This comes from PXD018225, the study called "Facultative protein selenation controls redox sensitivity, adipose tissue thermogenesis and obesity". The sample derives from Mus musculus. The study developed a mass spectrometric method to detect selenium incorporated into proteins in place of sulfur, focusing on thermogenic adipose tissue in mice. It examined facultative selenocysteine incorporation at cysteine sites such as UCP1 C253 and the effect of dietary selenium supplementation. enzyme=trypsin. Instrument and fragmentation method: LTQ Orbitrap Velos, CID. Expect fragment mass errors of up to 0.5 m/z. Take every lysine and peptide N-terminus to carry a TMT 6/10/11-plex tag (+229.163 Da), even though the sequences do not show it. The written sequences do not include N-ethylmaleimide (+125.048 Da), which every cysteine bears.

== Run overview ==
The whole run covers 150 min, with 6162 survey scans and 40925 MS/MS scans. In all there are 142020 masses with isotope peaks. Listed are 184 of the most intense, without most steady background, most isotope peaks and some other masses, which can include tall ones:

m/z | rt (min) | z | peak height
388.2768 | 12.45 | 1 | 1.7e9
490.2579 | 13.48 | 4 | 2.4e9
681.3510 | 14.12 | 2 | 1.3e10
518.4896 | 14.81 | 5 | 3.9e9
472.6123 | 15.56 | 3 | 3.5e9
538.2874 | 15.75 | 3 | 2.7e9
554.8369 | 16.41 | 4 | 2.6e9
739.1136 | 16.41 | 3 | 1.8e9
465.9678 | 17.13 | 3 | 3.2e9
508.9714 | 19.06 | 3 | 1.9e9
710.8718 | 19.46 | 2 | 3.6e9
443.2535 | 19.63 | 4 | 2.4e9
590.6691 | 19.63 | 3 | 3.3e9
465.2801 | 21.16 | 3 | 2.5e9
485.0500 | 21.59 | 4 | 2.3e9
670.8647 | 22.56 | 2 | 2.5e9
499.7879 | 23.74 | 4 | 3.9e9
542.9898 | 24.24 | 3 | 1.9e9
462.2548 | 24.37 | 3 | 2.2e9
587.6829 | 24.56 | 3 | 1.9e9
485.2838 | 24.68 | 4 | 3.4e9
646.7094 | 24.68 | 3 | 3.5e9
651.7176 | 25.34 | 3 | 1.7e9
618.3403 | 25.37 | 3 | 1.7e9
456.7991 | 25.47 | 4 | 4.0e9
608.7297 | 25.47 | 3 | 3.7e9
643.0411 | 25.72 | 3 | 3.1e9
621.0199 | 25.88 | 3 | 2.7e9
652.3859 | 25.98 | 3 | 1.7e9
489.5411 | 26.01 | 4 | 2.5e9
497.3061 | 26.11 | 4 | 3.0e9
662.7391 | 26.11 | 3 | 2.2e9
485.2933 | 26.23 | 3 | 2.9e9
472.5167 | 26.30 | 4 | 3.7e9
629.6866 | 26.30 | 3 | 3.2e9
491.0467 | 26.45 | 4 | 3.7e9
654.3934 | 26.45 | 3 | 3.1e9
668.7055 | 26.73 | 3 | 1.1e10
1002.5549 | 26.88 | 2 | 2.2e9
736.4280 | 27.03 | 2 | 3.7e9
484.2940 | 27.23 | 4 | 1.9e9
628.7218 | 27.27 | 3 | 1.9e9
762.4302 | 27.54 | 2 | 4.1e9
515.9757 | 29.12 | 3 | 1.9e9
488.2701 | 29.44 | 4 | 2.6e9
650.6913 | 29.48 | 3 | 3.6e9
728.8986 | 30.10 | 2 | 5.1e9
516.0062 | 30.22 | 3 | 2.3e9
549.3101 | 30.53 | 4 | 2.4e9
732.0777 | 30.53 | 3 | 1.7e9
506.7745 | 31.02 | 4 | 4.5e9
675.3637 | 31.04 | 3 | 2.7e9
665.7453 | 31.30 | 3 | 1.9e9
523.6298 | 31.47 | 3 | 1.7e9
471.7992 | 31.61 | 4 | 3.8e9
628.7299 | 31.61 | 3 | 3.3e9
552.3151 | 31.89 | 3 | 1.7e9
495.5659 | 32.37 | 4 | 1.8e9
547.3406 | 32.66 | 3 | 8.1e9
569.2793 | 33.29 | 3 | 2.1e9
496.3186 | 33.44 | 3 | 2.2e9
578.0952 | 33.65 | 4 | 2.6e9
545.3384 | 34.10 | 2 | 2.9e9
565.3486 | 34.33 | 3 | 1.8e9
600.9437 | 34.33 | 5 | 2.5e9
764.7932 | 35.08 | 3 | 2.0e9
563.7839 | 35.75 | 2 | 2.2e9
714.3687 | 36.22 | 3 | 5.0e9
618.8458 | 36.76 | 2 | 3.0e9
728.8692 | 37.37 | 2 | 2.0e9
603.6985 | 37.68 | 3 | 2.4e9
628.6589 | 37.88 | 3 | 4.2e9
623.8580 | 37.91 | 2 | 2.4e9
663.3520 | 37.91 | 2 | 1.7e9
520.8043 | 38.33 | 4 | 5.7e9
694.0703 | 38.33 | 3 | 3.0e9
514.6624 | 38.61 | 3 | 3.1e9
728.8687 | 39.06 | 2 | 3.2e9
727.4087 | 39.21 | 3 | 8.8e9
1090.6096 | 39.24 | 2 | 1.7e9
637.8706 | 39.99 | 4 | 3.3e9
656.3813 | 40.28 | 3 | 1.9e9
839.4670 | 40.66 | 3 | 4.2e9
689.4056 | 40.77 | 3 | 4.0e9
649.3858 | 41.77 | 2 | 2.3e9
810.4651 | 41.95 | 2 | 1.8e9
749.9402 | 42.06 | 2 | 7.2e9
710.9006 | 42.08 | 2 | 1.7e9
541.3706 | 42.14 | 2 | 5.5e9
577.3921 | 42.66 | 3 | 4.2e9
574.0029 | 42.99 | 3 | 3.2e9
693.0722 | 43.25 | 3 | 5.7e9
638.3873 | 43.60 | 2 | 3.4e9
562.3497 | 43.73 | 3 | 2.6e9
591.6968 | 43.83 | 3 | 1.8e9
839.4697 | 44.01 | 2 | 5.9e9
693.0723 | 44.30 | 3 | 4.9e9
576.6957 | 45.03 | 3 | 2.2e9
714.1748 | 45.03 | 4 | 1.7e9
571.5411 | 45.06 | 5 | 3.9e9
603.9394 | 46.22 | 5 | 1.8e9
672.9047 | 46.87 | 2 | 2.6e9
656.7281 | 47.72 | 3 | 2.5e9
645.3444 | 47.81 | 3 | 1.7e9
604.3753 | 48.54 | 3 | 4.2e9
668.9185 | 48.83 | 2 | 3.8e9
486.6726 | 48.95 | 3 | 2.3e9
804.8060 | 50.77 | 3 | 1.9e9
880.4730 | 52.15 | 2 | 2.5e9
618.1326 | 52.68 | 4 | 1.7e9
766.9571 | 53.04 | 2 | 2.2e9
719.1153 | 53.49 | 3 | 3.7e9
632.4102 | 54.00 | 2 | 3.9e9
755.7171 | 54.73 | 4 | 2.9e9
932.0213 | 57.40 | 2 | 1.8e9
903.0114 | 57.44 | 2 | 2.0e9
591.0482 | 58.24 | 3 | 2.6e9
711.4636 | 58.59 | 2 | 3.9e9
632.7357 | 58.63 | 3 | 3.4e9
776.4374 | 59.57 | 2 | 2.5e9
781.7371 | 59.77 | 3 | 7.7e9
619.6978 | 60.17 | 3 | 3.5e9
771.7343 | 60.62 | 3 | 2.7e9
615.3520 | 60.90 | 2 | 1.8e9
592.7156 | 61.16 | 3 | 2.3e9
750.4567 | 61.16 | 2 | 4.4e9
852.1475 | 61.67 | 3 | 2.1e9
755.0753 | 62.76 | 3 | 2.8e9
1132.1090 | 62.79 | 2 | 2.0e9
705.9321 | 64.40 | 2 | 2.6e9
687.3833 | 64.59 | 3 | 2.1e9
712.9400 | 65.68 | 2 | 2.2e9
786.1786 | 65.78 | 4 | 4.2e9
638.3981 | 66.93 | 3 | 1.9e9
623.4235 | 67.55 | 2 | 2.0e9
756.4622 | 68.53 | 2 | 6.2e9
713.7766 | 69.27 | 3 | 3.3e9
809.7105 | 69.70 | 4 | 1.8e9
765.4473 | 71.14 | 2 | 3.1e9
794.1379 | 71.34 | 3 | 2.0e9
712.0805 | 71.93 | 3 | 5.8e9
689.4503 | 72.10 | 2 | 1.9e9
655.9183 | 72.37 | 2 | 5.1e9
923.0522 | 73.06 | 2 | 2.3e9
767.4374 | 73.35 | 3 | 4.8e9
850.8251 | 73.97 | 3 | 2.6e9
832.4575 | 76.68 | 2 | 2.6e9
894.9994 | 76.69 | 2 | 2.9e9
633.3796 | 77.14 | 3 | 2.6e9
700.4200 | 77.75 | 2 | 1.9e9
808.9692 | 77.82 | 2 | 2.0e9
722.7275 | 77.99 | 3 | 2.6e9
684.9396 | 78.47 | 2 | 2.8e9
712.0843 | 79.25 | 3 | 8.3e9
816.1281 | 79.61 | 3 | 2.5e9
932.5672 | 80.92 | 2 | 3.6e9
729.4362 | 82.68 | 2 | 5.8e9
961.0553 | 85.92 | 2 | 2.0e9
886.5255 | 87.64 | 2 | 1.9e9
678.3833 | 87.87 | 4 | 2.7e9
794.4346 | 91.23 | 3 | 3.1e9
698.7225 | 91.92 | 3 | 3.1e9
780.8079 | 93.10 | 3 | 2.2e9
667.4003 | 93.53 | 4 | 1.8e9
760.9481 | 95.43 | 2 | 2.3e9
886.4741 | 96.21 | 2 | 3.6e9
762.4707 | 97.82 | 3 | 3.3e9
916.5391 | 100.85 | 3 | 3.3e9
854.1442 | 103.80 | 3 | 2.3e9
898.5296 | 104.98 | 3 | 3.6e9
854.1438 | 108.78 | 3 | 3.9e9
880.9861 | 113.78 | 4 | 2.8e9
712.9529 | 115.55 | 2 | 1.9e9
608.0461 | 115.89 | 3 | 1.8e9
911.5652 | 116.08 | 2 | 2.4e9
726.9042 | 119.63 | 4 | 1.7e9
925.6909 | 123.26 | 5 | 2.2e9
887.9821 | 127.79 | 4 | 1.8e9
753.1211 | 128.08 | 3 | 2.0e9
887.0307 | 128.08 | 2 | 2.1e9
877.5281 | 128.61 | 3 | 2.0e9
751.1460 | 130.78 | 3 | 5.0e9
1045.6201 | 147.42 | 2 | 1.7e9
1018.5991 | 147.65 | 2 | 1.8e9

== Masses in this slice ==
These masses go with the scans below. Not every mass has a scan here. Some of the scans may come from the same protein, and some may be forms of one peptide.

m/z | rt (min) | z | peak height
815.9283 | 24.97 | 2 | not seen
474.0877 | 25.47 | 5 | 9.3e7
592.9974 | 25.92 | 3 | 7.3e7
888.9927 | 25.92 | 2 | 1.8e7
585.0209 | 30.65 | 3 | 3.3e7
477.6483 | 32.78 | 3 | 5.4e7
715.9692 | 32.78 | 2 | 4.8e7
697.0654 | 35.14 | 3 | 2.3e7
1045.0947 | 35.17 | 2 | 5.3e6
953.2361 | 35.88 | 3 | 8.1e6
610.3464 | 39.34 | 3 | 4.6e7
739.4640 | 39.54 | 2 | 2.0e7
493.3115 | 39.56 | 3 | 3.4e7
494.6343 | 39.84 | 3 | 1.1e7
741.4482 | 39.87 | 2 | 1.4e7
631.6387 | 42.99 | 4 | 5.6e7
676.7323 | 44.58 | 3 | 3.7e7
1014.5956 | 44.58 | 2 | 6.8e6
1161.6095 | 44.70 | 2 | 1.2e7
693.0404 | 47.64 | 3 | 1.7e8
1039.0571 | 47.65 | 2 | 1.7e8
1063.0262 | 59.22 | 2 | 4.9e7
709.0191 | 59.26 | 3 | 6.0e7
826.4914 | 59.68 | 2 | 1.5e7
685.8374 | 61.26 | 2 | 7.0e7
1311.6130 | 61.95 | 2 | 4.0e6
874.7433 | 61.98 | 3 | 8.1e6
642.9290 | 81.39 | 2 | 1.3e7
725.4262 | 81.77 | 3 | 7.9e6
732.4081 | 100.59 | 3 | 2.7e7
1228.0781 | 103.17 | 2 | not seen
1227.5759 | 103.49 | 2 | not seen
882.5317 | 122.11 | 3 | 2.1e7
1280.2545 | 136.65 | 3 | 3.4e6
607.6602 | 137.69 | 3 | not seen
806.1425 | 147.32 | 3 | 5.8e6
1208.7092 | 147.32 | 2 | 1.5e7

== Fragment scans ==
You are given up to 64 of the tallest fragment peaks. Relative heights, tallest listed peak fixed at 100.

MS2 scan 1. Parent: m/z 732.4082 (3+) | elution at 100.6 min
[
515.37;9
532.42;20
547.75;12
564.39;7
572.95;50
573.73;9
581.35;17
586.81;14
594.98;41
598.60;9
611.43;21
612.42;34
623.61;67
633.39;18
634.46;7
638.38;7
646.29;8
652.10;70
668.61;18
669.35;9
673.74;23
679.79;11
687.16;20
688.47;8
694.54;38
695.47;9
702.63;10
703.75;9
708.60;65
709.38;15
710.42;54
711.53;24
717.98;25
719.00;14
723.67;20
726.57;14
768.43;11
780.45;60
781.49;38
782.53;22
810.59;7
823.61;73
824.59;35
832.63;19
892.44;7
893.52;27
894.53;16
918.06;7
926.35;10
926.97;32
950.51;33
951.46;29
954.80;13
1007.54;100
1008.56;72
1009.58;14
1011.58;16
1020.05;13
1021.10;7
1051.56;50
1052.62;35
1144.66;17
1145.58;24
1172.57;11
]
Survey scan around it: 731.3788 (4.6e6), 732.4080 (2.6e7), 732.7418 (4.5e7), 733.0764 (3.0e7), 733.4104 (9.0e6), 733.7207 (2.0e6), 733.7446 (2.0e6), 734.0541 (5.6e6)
Fragment assignments: 532.42 y4; 633.39 y5 +T; 780.45 y6 +F; 893.52 y7 +I; 950.51 y8 +G; 1007.54 y9 +G; 1144.66 y10 +H; 572.95 y10++; 687.16 y11++ +C; 926.97 y16++; 611.43 b4; 710.42 b5 +V; 1051.56 b7 +LC; 594.98 b8++ +H; 623.61 b9++ +G; 652.10 b10++ +G; 708.60 b11++ +I; 832.63 b13++ +FT; 954.80 b15++ +PF; 823.61 b6 or b13-H2O++; 726.57 precursor-H2O+++; 634.46 y5 M+1; 711.53 b5 M+1; 781.49 y6 M+1; 894.53 y7 M+1; 1008.56 y9 M+1; 1052.62 b7 M+1
Putative peptide: NPGLVLCHGGIFTPFLR, secure
From: Peroxisomal leader peptide-processing protease (Tysnd1, Q9DBA6)

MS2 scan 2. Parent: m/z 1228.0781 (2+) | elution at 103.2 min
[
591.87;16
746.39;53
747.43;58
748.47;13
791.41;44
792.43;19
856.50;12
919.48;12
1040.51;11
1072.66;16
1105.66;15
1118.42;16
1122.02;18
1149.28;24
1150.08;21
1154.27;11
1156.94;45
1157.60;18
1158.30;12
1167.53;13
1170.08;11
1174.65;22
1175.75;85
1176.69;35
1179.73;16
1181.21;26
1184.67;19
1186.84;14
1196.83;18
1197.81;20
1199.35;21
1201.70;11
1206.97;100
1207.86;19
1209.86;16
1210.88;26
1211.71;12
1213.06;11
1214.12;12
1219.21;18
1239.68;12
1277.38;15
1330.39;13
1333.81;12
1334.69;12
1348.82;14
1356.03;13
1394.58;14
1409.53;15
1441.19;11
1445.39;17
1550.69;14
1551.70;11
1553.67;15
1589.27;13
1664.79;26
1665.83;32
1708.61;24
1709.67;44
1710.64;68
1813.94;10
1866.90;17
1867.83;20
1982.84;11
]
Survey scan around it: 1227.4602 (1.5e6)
Fragment assignments: 746.39 y4; 1551.70 y9; 1664.79 y10 +L; 1866.90 y12 +SD; 791.41 b5; 1394.58 b9; 1709.67 b11 +WE; 1219.21 precursor-H2O++; 792.43 b5 M+1; 1665.83 y10 M+1; 1867.83 y12 M+1
Putative peptide: EDDSDLCFN[+0.9840]WEPWSK, outside chance; EDDSDLCFNWEPWSK with an M+1 precursor, outside chance
The 1 Da shift has two readings: isotope or deamidation.
From: Adipogenin (Adig, Q8R400), if the peptide is right

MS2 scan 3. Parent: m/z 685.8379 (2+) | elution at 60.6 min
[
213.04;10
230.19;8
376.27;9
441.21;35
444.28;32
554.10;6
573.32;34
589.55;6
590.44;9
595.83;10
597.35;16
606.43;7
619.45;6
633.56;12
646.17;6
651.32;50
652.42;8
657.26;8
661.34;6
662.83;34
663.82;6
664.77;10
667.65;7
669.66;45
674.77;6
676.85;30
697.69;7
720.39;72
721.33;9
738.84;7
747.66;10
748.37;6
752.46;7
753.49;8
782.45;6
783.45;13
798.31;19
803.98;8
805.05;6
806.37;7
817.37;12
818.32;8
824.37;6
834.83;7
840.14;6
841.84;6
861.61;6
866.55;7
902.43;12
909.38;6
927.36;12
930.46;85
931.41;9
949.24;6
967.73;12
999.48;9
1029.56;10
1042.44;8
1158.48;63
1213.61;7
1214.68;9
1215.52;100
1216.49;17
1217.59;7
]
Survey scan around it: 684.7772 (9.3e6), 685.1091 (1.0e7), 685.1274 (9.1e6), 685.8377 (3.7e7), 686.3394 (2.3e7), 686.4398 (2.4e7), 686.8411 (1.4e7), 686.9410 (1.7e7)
Fragment assignments: 213.04 y2 +GH; 441.21 y3 +C; 554.10 y4 +L; 651.32 y5 +P; 798.31 y6 +F; 927.36 y7 +E; 1042.44 y8 +D; 444.28 b2 +VD; 573.32 b3 +E; 720.39 b4 +F; 817.37 b5 +P; 930.46 b6 +L; 1158.48 b7 +C; 1215.52 b8 +G; 909.38 y7-H2O; 902.43 a6; 676.85 precursor-H2O++; 652.42 y5 M+1; 721.33 b4 M+1; 818.32 b5 M+1; 931.41 b6 M+1; 1216.49 b8 M+1
Putative peptide: VDEFPLCGH, secure
From: Large ribosomal subunit protein uL16 (Rpl10, Q6ZWV3) (or a close relative)

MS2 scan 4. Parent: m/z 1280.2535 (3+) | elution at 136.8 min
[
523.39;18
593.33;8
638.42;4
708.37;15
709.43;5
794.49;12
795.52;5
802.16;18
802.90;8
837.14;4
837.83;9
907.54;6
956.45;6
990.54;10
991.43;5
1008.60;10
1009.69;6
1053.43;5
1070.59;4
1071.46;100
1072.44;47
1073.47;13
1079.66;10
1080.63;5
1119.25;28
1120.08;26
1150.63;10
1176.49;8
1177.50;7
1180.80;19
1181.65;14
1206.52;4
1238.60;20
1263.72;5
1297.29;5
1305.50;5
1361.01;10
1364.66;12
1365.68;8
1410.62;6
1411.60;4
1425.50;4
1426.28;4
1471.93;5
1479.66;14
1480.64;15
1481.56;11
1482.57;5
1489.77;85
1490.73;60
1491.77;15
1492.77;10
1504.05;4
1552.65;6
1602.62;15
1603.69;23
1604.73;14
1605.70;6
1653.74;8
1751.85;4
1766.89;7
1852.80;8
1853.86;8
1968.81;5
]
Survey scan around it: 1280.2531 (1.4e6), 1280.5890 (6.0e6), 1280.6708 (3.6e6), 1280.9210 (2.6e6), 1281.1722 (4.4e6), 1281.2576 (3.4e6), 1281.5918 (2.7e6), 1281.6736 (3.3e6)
Fragment assignments: 990.54 y8; 1176.49 y9 +W; 1305.50 y10 +E; 1602.62 y13 +PAE; 837.83 y14++ +A; 1180.80 y20++; 1361.01 y24++; 1206.52 b10; 1364.66 b12 +SA; 1479.66 b13 +D; 1119.25 b20++; 1603.69 b28++; 1653.74 b29++ +V; 1079.66 y18-H2O++; 802.16 y13++ or y6-NH3; 991.43 y8 M+1; 1177.50 y9 M+1; 1365.68 b12 M+1; 1480.64 b13 M+1
Putative peptide: SIFSGIDGLSSADPSSDWNAPAEEWGNWVDEDR, probable
From: a variant or close relative of Protein LYRIC (Mtdh, Q80WJ7)

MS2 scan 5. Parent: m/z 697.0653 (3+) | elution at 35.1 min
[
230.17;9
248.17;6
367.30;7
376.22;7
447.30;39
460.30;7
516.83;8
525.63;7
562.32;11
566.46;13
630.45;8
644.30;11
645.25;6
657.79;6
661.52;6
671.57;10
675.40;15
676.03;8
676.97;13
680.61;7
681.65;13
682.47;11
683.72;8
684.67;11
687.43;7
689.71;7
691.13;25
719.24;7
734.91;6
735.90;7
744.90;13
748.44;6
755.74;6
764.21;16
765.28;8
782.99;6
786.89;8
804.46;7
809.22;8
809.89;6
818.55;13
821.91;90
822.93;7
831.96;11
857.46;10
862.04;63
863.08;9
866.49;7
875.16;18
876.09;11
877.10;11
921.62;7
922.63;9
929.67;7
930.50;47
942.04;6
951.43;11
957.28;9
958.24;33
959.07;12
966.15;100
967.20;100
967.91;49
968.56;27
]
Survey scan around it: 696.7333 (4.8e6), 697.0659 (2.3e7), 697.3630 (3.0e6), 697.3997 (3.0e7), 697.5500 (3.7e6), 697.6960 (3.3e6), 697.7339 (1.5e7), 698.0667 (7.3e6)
Fragment assignments: 376.22 y1 +K; 447.30 y2 +A; 562.32 y3 +D; 460.30 y4++ +K; 516.83 y5++ +L; 566.46 y6++ +V; 744.90 y8++ +CE; 818.55 y9++ +F; 862.04 y10++ +S; 367.30 b1 +H; 958.24 b5; 821.91 b9++; 857.46 b10++ +A; 691.13 precursor-H2O+++; 959.07 b5 M+1
Putative peptide: HSFCEVLKDAK, secure
From: NADH-ubiquinone oxidoreductase 75 kDa subunit, mitochondrial (Ndufs1, Q91VD9)

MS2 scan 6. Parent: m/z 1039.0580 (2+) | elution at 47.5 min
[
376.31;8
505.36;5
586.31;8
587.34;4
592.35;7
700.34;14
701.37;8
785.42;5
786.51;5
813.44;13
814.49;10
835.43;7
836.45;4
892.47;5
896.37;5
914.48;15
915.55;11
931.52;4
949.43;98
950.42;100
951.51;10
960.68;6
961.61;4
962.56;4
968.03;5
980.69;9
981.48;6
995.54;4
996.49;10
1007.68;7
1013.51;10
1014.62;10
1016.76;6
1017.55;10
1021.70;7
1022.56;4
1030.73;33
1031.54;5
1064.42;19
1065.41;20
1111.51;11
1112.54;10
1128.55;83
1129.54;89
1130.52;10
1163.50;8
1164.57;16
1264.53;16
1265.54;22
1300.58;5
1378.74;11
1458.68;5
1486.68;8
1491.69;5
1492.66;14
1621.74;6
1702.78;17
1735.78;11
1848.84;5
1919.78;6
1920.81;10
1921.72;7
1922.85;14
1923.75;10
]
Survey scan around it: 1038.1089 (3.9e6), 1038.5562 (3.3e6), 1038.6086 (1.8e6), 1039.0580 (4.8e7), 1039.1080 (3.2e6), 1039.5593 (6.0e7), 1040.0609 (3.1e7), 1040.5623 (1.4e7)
Fragment assignments: 376.31 y1 +K; 505.36 y2 +E; 592.35 y3 +S; 835.43 y5 +GW; 892.47 y6 +G; 949.43 y7 +G; 1064.42 y8 +N[+0.9840]; 1163.50 y9 +V; 1264.53 y10 +T; 1491.69 y12 +NL; 586.31 b3 +LNE; 700.34 b4 +N; 813.44 b5 +L; 914.48 b6 +T; 1013.51 b7 +V; 1128.55 b8 +N[+0.9840]; 931.52 y7-H2O; 896.37 b6-H2O; 995.54 b7-H2O; 996.49 b7-NH3; 1111.51 b8-NH3; 785.42 a5; 701.37 b4 M+1; 836.45 y5 M+1; 915.55 b6 M+1
Putative peptide: LNENLTVN[+0.9840]GGGWSEK, secure
From: Protein LYRIC (Mtdh, Q80WJ7)

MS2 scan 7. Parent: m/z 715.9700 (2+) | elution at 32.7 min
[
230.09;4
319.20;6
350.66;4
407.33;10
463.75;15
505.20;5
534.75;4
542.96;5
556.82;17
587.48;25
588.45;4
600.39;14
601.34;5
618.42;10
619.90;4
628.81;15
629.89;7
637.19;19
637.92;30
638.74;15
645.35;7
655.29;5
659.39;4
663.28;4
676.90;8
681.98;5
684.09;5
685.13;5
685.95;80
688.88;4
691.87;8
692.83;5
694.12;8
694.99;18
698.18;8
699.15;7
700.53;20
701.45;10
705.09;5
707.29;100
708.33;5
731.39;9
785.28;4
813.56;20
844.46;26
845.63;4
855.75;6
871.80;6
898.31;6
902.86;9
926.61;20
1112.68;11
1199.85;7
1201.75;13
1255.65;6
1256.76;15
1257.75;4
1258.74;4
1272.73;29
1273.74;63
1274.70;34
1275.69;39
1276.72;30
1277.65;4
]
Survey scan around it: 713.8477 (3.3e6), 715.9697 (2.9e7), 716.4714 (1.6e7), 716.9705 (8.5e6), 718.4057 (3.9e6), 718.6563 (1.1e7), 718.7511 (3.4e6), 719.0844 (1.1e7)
Fragment assignments: 319.20 y3 +SGR; 505.20 y4 +W; 618.42 y5 +L; 731.39 y6 +L; 844.46 y7 +I; 587.48 b1 +K; 700.53 b2 +I; 813.56 b3 +L; 926.61 b4 +L; 463.75 b4++; 1112.68 b5 +W; 556.82 b5++; 1199.85 b6 +S; 1256.76 b7 +G; 628.81 b7++; 600.39 b6++ or y5-H2O; 707.29 precursor-H2O++; 588.45 b1 M+1; 701.45 b2 M+1; 845.63 y7 M+1; 1257.75 b7 M+1
Putative peptide: KILLWSGR, secure
From: Protein FAM162A (Fam162a, Q9D6U8)

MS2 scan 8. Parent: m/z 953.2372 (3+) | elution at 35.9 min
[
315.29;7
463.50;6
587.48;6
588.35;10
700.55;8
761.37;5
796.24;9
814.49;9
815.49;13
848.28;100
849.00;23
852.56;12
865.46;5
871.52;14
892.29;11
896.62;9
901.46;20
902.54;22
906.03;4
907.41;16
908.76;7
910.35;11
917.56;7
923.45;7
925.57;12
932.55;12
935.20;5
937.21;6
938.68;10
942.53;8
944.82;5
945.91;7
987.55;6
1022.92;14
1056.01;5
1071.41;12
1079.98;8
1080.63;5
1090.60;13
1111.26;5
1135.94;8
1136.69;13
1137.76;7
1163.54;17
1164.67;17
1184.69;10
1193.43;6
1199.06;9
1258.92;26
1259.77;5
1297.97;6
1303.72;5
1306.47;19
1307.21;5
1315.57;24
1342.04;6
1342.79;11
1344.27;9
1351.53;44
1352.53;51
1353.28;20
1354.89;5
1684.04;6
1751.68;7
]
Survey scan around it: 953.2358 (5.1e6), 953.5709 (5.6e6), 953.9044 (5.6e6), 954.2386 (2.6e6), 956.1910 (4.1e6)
Fragment assignments: nothing assigned
Putative peptide: unassigned

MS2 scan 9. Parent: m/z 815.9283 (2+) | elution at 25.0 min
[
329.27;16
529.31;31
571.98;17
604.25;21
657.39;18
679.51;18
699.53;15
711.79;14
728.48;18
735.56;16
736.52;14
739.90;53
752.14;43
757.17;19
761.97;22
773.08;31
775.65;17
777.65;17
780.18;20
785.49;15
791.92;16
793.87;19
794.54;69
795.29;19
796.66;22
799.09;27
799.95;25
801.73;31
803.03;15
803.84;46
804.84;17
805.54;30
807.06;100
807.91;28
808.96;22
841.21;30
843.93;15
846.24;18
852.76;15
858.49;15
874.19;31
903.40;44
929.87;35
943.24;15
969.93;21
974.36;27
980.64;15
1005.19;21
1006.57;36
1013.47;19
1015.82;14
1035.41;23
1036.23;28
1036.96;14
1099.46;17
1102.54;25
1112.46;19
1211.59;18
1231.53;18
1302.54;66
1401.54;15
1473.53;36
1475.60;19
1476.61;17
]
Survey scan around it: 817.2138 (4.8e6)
Fragment assignments: 846.24 y7; 903.40 y8 +G; 974.36 y9 +A; 1102.54 y10 +Q; 1231.53 y11 +E; 1302.54 y12 +A; 329.27 b1 +V; 529.31 b3 +AE; 657.39 b4 +Q; 728.48 b5 +A; 785.49 b6 +G; 1013.47 b7 +C; 1112.46 b8 +V; 1211.59 b9 +V; 807.06 precursor-H2O++
Putative peptide: VAEQAGCVVSASR, secure
From: Peroxisomal leader peptide-processing protease (Tysnd1, Q9DBA6)

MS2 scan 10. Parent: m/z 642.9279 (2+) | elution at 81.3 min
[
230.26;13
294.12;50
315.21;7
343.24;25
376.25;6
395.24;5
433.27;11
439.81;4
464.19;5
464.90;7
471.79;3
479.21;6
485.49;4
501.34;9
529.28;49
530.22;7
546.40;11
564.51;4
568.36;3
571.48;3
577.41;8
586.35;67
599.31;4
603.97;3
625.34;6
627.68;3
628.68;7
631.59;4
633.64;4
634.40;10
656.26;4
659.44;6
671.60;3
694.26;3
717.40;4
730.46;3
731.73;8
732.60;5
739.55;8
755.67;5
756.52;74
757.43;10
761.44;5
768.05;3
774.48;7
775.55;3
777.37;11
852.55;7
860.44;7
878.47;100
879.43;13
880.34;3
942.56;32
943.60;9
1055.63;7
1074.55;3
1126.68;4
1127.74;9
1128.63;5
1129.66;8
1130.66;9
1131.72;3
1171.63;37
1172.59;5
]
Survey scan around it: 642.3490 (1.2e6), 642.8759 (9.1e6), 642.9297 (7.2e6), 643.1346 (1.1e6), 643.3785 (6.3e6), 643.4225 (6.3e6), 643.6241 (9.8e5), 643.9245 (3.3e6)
Fragment assignments: 376.25 y1 +K; 433.27 y2 +G; 546.40 y3 +L; 659.44 y4 +L; 756.52 y5 +P; 942.56 y6 +W; 471.79 y6++; 343.24 b1 +L; 529.28 b2 +W; 852.55 b5 +PLL; 315.21 a1; 501.34 a2; 530.22 b2 M+1; 757.43 y5 M+1; 943.60 y6 M+1
Putative peptide: LWPLLGK, secure
From: Serine/threonine-protein kinase 11-interacting protein (Stk11ip, Q3TAA7)

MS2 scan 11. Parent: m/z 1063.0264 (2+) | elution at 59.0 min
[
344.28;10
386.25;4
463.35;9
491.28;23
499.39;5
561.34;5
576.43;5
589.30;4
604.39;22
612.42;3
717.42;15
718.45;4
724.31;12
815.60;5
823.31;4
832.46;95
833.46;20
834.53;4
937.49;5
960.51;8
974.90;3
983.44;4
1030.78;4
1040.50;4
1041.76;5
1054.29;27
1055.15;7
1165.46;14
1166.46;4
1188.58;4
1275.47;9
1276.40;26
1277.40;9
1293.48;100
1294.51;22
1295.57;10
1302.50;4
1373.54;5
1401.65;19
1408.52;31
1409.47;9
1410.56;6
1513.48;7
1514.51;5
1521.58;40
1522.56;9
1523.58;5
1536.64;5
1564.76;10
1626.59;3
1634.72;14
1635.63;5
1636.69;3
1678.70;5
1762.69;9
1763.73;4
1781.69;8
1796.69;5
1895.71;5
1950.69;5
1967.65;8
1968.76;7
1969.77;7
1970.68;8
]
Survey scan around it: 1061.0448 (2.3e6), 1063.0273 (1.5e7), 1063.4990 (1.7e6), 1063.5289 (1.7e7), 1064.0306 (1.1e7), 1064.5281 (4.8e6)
Fragment assignments: 561.34 y5; 724.31 y6 +Y; 823.31 y7 +V; 937.49 y8 +N; 1165.46 y9 +C; 1293.48 y10 +Q; 1408.52 y11 +D; 1521.58 y12 +L; 1634.72 y13 +I; 1781.69 y14 +F; 344.28 b1 +N; 491.28 b2 +F; 604.39 b3 +I; 717.42 b4 +L; 832.46 b5 +D; 960.51 b6 +Q; 1188.58 b7 +C; 1302.50 b8 +N; 1401.65 b9 +V; 1564.76 b10 +Y; 1678.70 b11 +N; 1275.47 y10-H2O; 463.35 a2; 576.43 a3; 1054.29 precursor-H2O++; 718.45 b4 M+1; 833.46 b5 M+1; 1166.46 y9 M+1; 1294.51 y10 M+1; 1409.47 y11 M+1; 1522.56 y12 M+1; 1635.63 y13 M+1
Putative peptide: NFILDQCNVYNSGQR, secure
From: Heterogeneous nuclear ribonucleoprotein U-like protein 2 (Hnrnpul2, Q00PI9)

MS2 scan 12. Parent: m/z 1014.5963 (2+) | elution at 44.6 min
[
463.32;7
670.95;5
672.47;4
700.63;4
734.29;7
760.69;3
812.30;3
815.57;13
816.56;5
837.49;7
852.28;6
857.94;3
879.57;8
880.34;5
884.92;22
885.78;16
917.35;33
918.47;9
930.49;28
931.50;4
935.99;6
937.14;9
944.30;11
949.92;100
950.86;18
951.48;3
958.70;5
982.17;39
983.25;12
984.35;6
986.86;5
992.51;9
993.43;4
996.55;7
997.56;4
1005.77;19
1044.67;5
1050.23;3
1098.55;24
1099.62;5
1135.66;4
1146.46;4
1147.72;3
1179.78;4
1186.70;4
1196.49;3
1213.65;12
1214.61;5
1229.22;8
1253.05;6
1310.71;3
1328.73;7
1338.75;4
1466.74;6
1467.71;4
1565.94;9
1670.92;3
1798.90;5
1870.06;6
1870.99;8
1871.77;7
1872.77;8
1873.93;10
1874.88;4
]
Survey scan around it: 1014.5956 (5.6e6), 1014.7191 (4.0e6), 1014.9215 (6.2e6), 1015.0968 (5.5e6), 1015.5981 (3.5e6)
Fragment assignments: 463.32 y2 +SK; 837.49 y5 +FQV; 1098.55 y7 +NF; 1213.65 y8 +D; 1328.73 y9 +D; 700.63 b2 +LK; 815.57 b3 +D; 930.49 b4 +D; 1044.67 b5 +N; 1338.75 b7 +FF; 1466.74 b8 +Q; 1565.94 b9 +V; 1310.71 y9-H2O; 1005.77 precursor-H2O++; 816.56 b3 M+1; 931.50 b4 M+1; 1099.62 y7 M+1; 1214.61 y8 M+1; 1467.71 b8 M+1
Putative peptide: LKDDNFFQVSK, secure
From: Riboflavin kinase (Rfk, Q8CFV9)

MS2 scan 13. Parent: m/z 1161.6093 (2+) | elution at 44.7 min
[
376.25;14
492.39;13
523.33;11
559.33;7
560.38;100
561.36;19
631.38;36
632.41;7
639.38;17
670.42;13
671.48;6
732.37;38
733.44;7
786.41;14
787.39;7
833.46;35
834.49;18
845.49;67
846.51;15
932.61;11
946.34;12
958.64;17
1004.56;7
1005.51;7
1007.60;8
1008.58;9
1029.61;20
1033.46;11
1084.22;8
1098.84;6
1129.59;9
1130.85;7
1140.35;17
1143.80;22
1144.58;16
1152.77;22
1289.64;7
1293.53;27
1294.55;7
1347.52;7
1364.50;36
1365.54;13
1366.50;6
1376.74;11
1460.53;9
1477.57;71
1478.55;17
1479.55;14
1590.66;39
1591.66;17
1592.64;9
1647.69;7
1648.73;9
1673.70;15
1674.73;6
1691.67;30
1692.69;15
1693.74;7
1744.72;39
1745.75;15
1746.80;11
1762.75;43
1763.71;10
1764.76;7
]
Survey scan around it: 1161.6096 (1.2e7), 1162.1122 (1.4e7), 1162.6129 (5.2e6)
Fragment assignments: 376.25 y1 +K; 560.38 y3 +PS; 631.38 y4 +A; 732.37 y5 +T; 845.49 y6 +L; 958.64 y7 +I; 1029.61 y8 +A; 1289.64 y10 +ME; 1376.74 y11 +S; 1648.73 y14 +GTN; 946.34 b7; 1033.46 b8 +S; 1293.53 b10 +ME; 1364.50 b11 +A; 1477.57 b12 +I; 1590.66 b13 +L; 1691.67 b14 +T; 1762.75 b15 +A; 1347.52 b11-NH3; 1460.53 b12-NH3; 1673.70 b14-H2O; 1744.72 b15-H2O; 559.33 a3; 1005.51 a8; 1152.77 precursor-H2O++; 561.36 y3 M+1; 632.41 y4 M+1; 733.44 y5 M+1; 846.51 y6 M+1; 1294.55 b10 M+1; 1365.54 b11 M+1; 1478.55 b12 M+1; 1591.66 b13 M+1; 1692.69 b14 M+1; 1763.71 b15 M+1
Putative peptide: ENNSGTNSMEAILTAPSK, secure
From: Inhibitor of Bruton tyrosine kinase (Ibtk, Q6ZPR6)

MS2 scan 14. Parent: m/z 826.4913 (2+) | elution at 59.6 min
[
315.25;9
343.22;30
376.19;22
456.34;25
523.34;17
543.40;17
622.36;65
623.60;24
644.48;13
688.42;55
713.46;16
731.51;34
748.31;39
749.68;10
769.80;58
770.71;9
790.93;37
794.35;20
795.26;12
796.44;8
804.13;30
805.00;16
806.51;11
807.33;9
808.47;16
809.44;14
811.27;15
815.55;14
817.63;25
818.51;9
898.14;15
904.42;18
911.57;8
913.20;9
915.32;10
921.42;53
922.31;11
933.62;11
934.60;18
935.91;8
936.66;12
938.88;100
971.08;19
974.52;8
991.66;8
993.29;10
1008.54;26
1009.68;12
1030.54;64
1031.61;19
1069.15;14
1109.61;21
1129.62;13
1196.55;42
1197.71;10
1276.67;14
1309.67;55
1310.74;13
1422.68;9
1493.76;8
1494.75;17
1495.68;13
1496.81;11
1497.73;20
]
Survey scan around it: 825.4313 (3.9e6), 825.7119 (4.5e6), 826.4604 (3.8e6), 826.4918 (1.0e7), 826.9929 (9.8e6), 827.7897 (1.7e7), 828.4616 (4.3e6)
Fragment assignments: 376.19 y1 +K; 523.34 y2 +F; 622.36 y3 +V; 921.42 y6 +PSD; 1008.54 y7 +S; 1109.61 y8 +T; 1196.55 y9 +S; 1309.67 y10 +L; 343.22 b1 +I; 456.34 b2 +L; 543.40 b3 +S; 644.48 b4 +T; 731.51 b5 +S; 1030.54 b8 +PSD; 1129.62 b9 +V; 1276.67 b10 +F; 904.42 y6-NH3; 713.46 b5-H2O; 315.25 a1; 817.63 precursor-H2O++; 922.31 y6 M+1; 1009.68 y7 M+1; 1031.61 b8 M+1; 1197.71 y9 M+1; 1310.74 y10 M+1
Putative peptide: ILSTSPSDVFK, secure
From: Mitochondrial inner membrane protease subunit 1 (Immp1l, Q9CQU8)

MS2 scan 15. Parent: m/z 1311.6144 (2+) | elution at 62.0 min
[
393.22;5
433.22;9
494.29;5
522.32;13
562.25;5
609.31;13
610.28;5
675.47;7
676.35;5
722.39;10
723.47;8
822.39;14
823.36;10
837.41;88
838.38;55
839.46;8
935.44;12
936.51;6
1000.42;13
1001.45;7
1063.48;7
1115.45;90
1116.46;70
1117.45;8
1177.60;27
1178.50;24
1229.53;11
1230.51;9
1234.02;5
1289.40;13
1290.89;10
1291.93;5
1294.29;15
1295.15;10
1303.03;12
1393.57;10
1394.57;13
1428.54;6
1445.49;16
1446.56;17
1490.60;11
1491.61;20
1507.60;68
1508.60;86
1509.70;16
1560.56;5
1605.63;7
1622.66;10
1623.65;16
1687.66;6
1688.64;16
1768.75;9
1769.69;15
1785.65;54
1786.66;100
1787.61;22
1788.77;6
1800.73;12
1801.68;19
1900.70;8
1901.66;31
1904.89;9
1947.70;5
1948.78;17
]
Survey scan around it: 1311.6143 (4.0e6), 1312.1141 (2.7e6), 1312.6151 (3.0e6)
Fragment assignments: 433.22 y3 +EER; 562.25 y4 +E; 675.47 y5 +L; 822.39 y6 +F; 935.44 y7 +L; 1063.48 y8 +Q; 1177.60 y9 +N; 1393.57 y11 +SE; 1507.60 y12 +N; 1622.66 y13 +D; 1785.65 y14 +Y; 1900.70 y15 +D; 393.22 b1 +Y; 522.32 b2 +E; 609.31 b3 +S; 722.39 b4 +L; 837.41 b5 +D; 1000.42 b6 +Y; 1115.45 b7 +D; 1229.53 b8 +N; 1445.49 b10 +SE; 1687.66 b12 +NQ; 1800.73 b13 +L; 1947.70 b14 +F; 1490.60 y12-NH3; 1605.63 y13-NH3; 1768.75 y14-NH3; 1428.54 b10-NH3; 494.29 a2; 610.28 b3 M+1; 823.36 y6 M+1; 838.38 b5 M+1; 936.51 y7 M+1; 1001.45 b6 M+1; 1116.46 b7 M+1; 1178.50 y9 M+1; 1230.51 b8 M+1; 1446.56 b10 M+1
Putative peptide: YESLDYDNSENQLFLEEER, secure
From: H(+)/Cl(-) exchange transporter 7 (Clcn7, O70496)

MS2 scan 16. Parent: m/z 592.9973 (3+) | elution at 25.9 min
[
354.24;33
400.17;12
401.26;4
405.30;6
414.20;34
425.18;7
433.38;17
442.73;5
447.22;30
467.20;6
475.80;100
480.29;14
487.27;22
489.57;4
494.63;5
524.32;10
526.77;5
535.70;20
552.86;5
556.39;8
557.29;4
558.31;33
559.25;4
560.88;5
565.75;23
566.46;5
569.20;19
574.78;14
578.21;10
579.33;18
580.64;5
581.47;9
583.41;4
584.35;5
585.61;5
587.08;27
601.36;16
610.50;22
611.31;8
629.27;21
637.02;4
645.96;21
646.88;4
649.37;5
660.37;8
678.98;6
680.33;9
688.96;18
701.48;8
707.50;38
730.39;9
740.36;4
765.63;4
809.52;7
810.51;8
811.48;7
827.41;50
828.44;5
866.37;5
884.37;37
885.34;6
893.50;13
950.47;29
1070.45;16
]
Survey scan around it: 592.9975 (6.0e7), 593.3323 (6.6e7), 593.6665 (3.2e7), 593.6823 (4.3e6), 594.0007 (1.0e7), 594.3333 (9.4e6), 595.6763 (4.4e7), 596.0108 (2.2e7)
Fragment assignments: 400.17 y4; 487.27 y5 +S; 558.31 y6 +A; 629.27 y7 +A; 730.39 y8 +T; 827.41 y9 +P; 414.20 y9++; 884.37 y10 +G; 442.73 y10++; 1070.45 y11 +W; 535.70 y11++; 649.37 y13++ +VQ; 480.29 b2 +LH; 579.33 b3 +V; 707.50 b4 +Q; 354.24 b4++; 893.50 b5 +W; 447.22 b5++; 950.47 b6 +G; 475.80 b6++; 524.32 b7++ +P; 574.78 b8++ +T; 610.50 b9++ +A; 645.96 b10++ +A; 866.37 y10-H2O; 565.75 b8-H2O++; 601.36 b9-H2O++; 680.33 b11-H2O++; 587.08 precursor-H2O+++; 401.26 y4 M+1; 559.25 y6 M+1; 828.44 y9 M+1; 885.34 y10 M+1
Putative peptide: LHVQWGPTAASPAGR, secure
From: Peroxisomal leader peptide-processing protease (Tysnd1, Q9DBA6)

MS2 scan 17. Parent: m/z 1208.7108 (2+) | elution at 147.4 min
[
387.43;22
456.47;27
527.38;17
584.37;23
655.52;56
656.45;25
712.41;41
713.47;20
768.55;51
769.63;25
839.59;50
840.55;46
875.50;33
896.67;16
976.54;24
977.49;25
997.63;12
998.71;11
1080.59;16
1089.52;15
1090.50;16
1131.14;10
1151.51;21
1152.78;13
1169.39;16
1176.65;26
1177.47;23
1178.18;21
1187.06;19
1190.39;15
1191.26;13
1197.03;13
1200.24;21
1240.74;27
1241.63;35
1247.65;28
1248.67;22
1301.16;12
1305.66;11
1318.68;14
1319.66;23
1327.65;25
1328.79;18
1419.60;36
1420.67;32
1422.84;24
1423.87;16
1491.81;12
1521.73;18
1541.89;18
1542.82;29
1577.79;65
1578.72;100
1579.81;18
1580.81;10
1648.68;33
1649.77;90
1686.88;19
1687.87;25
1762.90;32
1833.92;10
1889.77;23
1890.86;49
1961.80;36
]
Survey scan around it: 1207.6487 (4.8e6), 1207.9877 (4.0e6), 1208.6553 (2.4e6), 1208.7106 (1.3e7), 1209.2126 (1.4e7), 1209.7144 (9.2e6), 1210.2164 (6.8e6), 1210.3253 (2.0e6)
Fragment assignments: 387.43 y3 +LVR; 712.41 y6 +PLD; 875.50 y7 +Y; 976.54 y8 +T; 1089.52 y9 +L; 1176.65 y10 +S; 1247.65 y11 +A; 1318.68 y12 +A; 1419.60 y13 +T; 1577.79 y15 +GT; 456.47 b2 +LL; 527.38 b3 +A; 584.37 b4 +G; 655.52 b5 +A; 768.55 b6 +L; 839.59 b7 +A; 896.67 b8 +G; 997.63 b9 +T; 1240.74 b12 +TAA; 1327.65 b13 +S; 1541.89 b15 +LT; 1080.59 b10-H2O; 1422.84 b14-H2O; 1686.88 b16-H2O; 656.45 b5 M+1; 713.47 y6 M+1; 769.63 b6 M+1; 1177.47 y10 M+1; 1248.67 y11 M+1; 1328.79 b13 M+1; 1420.67 y13 M+1; 1423.87 b14-H2O M+1
Putative peptide: LLAGALAGTTAASLTYPLDLVR, secure
From: Mitochondrial coenzyme A transporter SLC25A42 (Slc25a42, Q8R0Y8)

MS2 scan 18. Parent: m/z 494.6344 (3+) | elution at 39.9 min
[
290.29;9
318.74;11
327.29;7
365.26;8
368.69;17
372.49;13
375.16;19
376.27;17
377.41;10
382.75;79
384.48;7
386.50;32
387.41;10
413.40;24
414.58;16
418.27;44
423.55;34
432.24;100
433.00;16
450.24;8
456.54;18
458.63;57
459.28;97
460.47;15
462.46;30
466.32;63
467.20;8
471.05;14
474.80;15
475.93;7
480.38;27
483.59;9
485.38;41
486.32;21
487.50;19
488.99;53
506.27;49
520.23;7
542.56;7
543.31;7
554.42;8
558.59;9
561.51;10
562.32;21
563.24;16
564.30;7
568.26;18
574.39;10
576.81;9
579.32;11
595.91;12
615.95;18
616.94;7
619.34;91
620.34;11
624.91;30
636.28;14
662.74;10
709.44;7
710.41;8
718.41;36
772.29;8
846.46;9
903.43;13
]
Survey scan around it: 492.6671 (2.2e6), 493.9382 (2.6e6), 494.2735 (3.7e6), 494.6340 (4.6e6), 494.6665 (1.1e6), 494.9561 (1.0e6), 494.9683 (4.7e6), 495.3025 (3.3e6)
Fragment assignments: 375.16 y3 +SIR; 506.27 y4 +M; 619.34 y5 +I; 718.41 y6 +V; 846.46 y7 +Q; 903.43 y8 +G; 466.32 b2 +VH; 579.32 b3 +I; 290.29 b3++; 318.74 b4++ +G; 382.75 b5++ +Q; 432.24 b6++ +V; 554.42 b8++ +IM; 423.55 y7++ or b6-H2O++; 467.20 b2 M+1; 620.34 y5 M+1
Putative peptide: VHIGQVIMSIR, secure
From: Large ribosomal subunit protein uL16 (Rpl10, Q6ZWV3) (or a close relative)

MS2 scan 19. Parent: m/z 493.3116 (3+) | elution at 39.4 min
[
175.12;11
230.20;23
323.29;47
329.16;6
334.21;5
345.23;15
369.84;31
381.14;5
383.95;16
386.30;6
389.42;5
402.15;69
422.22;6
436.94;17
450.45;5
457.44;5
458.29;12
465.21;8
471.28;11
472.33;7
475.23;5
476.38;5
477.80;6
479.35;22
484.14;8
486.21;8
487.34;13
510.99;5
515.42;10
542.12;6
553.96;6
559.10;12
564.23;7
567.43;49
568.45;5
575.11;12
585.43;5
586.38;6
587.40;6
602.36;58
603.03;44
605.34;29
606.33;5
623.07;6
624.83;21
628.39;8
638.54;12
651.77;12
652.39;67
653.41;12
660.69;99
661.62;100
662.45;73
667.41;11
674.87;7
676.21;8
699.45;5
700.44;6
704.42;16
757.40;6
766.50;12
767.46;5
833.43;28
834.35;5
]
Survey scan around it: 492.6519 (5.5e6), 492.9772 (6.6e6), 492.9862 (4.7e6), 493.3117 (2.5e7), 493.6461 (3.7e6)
Fragment assignments: 175.12 y1 +R; 323.29 y3++ +LK; 510.99 y6++ +FVE; 567.43 y7++ +L; 345.23 b1 +D; 458.29 b2 +L; 605.34 b3 +F; 704.42 b4 +V; 833.43 b5 +E; 652.39 b7++ +LK; 515.42 y2-NH3; 628.39 y3-NH3; 487.34 precursor-H2O+++; 606.33 b3 M+1; 834.35 b5 M+1
Putative peptide: DLFVELKR, secure
From: Glypican-4 (Gpc4, P51655)

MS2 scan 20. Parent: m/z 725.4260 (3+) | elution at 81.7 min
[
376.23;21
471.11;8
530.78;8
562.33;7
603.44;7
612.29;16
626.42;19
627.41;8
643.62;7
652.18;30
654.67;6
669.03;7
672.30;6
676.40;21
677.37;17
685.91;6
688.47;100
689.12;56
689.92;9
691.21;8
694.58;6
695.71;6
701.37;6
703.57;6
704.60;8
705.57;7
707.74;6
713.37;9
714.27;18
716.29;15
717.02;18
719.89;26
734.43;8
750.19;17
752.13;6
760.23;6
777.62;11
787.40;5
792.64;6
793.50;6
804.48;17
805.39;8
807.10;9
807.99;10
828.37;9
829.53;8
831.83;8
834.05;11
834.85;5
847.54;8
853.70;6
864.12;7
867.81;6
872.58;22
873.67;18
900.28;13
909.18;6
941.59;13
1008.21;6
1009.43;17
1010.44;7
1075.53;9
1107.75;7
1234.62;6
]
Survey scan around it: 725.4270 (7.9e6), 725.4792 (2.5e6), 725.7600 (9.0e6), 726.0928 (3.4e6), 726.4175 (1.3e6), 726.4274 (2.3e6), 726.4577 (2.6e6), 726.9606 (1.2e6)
Fragment assignments: 376.23 y1 +K; 562.33 y2 +W; 676.40 y3 +N; 804.48 y4 +Q; 941.59 y5 +H; 603.44 y7++ +YT; 652.18 y8++ +P; 626.42 b4; 872.58 b6 +VF; 685.91 b10++; 750.19 b11++ +Q; 807.10 b12++ +N; 900.28 b13++ +W; 787.40 y4-NH3; 627.41 b4 M+1; 805.39 y4 M+1
Putative peptide: LGLLVFPYTHQNWK, secure
From: Protein YIF1A (Yif1a, Q91XB7)

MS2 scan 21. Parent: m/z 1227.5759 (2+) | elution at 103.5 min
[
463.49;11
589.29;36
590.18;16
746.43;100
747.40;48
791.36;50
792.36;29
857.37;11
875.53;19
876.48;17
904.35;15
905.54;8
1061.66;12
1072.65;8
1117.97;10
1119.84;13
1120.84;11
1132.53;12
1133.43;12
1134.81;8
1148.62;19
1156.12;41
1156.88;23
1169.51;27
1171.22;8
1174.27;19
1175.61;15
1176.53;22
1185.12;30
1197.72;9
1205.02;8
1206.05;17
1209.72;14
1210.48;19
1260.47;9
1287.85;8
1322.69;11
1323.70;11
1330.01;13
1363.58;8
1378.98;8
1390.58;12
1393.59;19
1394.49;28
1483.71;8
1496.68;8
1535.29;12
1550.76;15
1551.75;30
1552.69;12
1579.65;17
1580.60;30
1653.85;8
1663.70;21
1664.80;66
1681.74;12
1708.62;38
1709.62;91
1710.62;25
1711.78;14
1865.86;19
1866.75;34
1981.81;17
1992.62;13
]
Fragment assignments: 463.49 y2 +SK; 746.43 y4 +PW; 875.53 y5 +E; 1061.66 y6 +W; 1175.61 y7 +N; 1322.69 y8 +F; 1550.76 y9 +C; 1663.70 y10 +L; 1865.86 y12 +SD; 589.29 b3 +EDD; 791.36 b5 +SD; 904.35 b6 +L; 1132.53 b7 +C; 1393.59 b9 +FN; 1579.65 b10 +W; 1708.62 b11 +E; 857.37 y5-H2O; 590.18 b3 M+1; 747.40 y4 M+1; 792.36 b5 M+1; 905.54 b6 M+1; 1323.70 y8 M+1
Putative peptide: EDDSDLCFNWEPWSK, secure
From: Adipogenin (Adig, Q8R400)

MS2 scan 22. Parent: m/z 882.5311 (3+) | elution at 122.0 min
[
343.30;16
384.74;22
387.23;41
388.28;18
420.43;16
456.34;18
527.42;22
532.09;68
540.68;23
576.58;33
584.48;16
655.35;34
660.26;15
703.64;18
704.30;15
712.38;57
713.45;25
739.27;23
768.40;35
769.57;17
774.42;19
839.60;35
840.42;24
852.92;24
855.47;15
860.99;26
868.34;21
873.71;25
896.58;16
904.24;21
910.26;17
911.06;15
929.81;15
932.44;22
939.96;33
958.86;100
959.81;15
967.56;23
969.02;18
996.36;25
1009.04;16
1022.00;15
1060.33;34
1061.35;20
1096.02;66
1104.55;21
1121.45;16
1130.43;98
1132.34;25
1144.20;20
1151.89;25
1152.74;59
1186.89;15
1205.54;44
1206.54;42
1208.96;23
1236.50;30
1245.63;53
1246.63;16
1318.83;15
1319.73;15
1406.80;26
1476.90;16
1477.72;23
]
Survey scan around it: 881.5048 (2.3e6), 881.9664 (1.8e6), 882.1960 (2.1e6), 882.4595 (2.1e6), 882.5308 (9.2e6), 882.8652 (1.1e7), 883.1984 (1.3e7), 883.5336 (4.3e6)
Fragment assignments: 343.30 b1 +L; 456.34 b2 +L; 527.42 b3 +A; 584.48 b4 +G; 655.35 b5 +A; 768.40 b6 +L; 839.60 b7 +A; 896.58 b8 +G; 852.92 b16++; 769.57 b6 M+1; 840.42 b7 M+1
Putative peptide: LLAGALAGTTAASLTYPLDLVRAR with an M+2 precursor, favoured
From: Mitochondrial coenzyme A transporter SLC25A42 (Slc25a42, Q8R0Y8), if the peptide is right

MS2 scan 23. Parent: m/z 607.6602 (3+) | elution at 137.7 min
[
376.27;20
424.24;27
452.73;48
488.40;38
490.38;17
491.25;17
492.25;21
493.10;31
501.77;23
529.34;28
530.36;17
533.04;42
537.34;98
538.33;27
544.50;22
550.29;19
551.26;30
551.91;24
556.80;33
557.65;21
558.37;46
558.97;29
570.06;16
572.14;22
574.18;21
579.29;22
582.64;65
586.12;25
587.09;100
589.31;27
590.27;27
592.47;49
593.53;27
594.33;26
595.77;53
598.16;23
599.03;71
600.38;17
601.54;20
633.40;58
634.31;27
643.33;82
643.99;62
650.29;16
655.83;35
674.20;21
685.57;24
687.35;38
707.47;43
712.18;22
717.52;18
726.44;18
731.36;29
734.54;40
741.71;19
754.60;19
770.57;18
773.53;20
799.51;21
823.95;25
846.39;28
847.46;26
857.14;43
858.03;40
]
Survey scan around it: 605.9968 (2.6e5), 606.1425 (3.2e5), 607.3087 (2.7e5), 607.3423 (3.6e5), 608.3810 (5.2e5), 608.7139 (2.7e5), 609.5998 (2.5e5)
Fragment assignments: 731.36 y6; 846.39 y7 +D; 544.50 y10++ +LGA; 734.54 b4; 773.53 b12++; 823.95 b13++ +T; 674.20 y5 or y12++
Putative peptide: MLFLLGADGGCITR, probable
From: NADH-ubiquinone oxidoreductase 75 kDa subunit, mitochondrial (Ndufs1, Q91VD9)

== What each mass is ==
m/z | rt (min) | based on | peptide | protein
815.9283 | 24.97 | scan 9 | VAEQAGCVVSASR | Tysnd1
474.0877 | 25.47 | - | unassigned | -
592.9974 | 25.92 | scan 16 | LHVQWGPTAASPAGR | Tysnd1
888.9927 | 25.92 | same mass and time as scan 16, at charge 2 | LHVQWGPTAASPAGR | Tysnd1
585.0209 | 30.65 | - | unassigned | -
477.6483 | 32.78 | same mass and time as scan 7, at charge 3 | KILLWSGR | Fam162a
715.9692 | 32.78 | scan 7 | KILLWSGR | Fam162a
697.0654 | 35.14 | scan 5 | HSFCEVLKDAK | Ndufs1
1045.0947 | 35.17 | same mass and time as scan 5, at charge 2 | HSFCEVLKDAK | Ndufs1
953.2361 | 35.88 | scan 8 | unassigned | -
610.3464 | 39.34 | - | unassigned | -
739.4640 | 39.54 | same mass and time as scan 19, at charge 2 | DLFVELKR | Gpc4
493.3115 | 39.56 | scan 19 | DLFVELKR | Gpc4
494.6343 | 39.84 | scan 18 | VHIGQVIMSIR | Rpl10 (or a close relative)
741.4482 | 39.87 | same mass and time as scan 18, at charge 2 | VHIGQVIMSIR | Rpl10 (or a close relative)
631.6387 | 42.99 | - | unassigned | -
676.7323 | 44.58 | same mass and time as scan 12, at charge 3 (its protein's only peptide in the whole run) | LKDDNFFQVSK | Rfk (rests on one peptide)
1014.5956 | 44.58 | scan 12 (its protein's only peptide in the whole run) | LKDDNFFQVSK | Rfk (rests on one peptide)
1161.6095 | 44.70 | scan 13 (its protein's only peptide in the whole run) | ENNSGTNSMEAILTAPSK | Ibtk (rests on one peptide)
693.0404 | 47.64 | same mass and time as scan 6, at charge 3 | LNENLTVN[+0.9840]GGGWSEK | Mtdh
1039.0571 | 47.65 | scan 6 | LNENLTVN[+0.9840]GGGWSEK | Mtdh
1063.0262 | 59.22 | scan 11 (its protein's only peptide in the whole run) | NFILDQCNVYNSGQR | Hnrnpul2 (rests on one peptide)
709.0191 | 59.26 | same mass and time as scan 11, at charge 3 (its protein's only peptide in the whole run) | NFILDQCNVYNSGQR | Hnrnpul2 (rests on one peptide)
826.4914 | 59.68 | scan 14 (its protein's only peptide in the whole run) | ILSTSPSDVFK | Immp1l (rests on one peptide)
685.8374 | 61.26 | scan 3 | VDEFPLCGH | Rpl10 (or a close relative)
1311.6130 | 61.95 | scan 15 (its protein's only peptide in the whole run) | YESLDYDNSENQLFLEEER | Clcn7 (rests on one peptide)
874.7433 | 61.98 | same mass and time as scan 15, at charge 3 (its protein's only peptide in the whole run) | YESLDYDNSENQLFLEEER | Clcn7 (rests on one peptide)
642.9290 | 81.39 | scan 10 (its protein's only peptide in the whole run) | LWPLLGK | Stk11ip (rests on one peptide)
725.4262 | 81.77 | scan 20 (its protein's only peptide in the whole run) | LGLLVFPYTHQNWK | Yif1a (rests on one peptide)
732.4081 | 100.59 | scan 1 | NPGLVLCHGGIFTPFLR | Tysnd1
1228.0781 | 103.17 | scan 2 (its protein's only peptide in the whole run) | EDDSDLCFN[+0.9840]WEPWSK (only a guess) | Adig, if the peptide is right (rests on one peptide)
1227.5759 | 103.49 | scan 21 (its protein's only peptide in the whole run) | EDDSDLCFNWEPWSK | Adig (rests on one peptide)
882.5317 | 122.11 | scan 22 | LLAGALAGTTAASLTYPLDLVRAR with an M+2 precursor (uncertain) | Slc25a42, if the peptide is right
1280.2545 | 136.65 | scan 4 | SIFSGIDGLSSADPSSDWNAPAEEWGNWVDEDR | a variant or close relative of Mtdh
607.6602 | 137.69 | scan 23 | MLFLLGADGGCITR | Ndufs1
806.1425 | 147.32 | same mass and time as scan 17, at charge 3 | LLAGALAGTTAASLTYPLDLVR | Slc25a42
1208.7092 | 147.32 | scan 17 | LLAGALAGTTAASLTYPLDLVR | Slc25a42

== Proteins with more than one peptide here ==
- Scans 1, 9 and 16: 3 peptides of Peroxisomal leader peptide-processing protease (Tysnd1, Q9DBA6). These scans cover residues 11-23, 42-58 and 83-97 of its 568 residues.
- Scans 3 and 18: 2 peptides of Large ribosomal subunit protein uL16 (Rpl10, Q6ZWV3). These scans cover residues 43-51 and 129-139 of its 214 residues. Each could also come from a close relative.
- Scans 4 and 6: 2 peptides of Protein LYRIC (Mtdh, Q80WJ7) or of its close relatives.
- Scans 5 and 23: 2 peptides of NADH-ubiquinone oxidoreductase 75 kDa subunit, mitochondrial (Ndufs1, Q91VD9). These scans cover residues 460-470 and 544-557 of its 727 residues.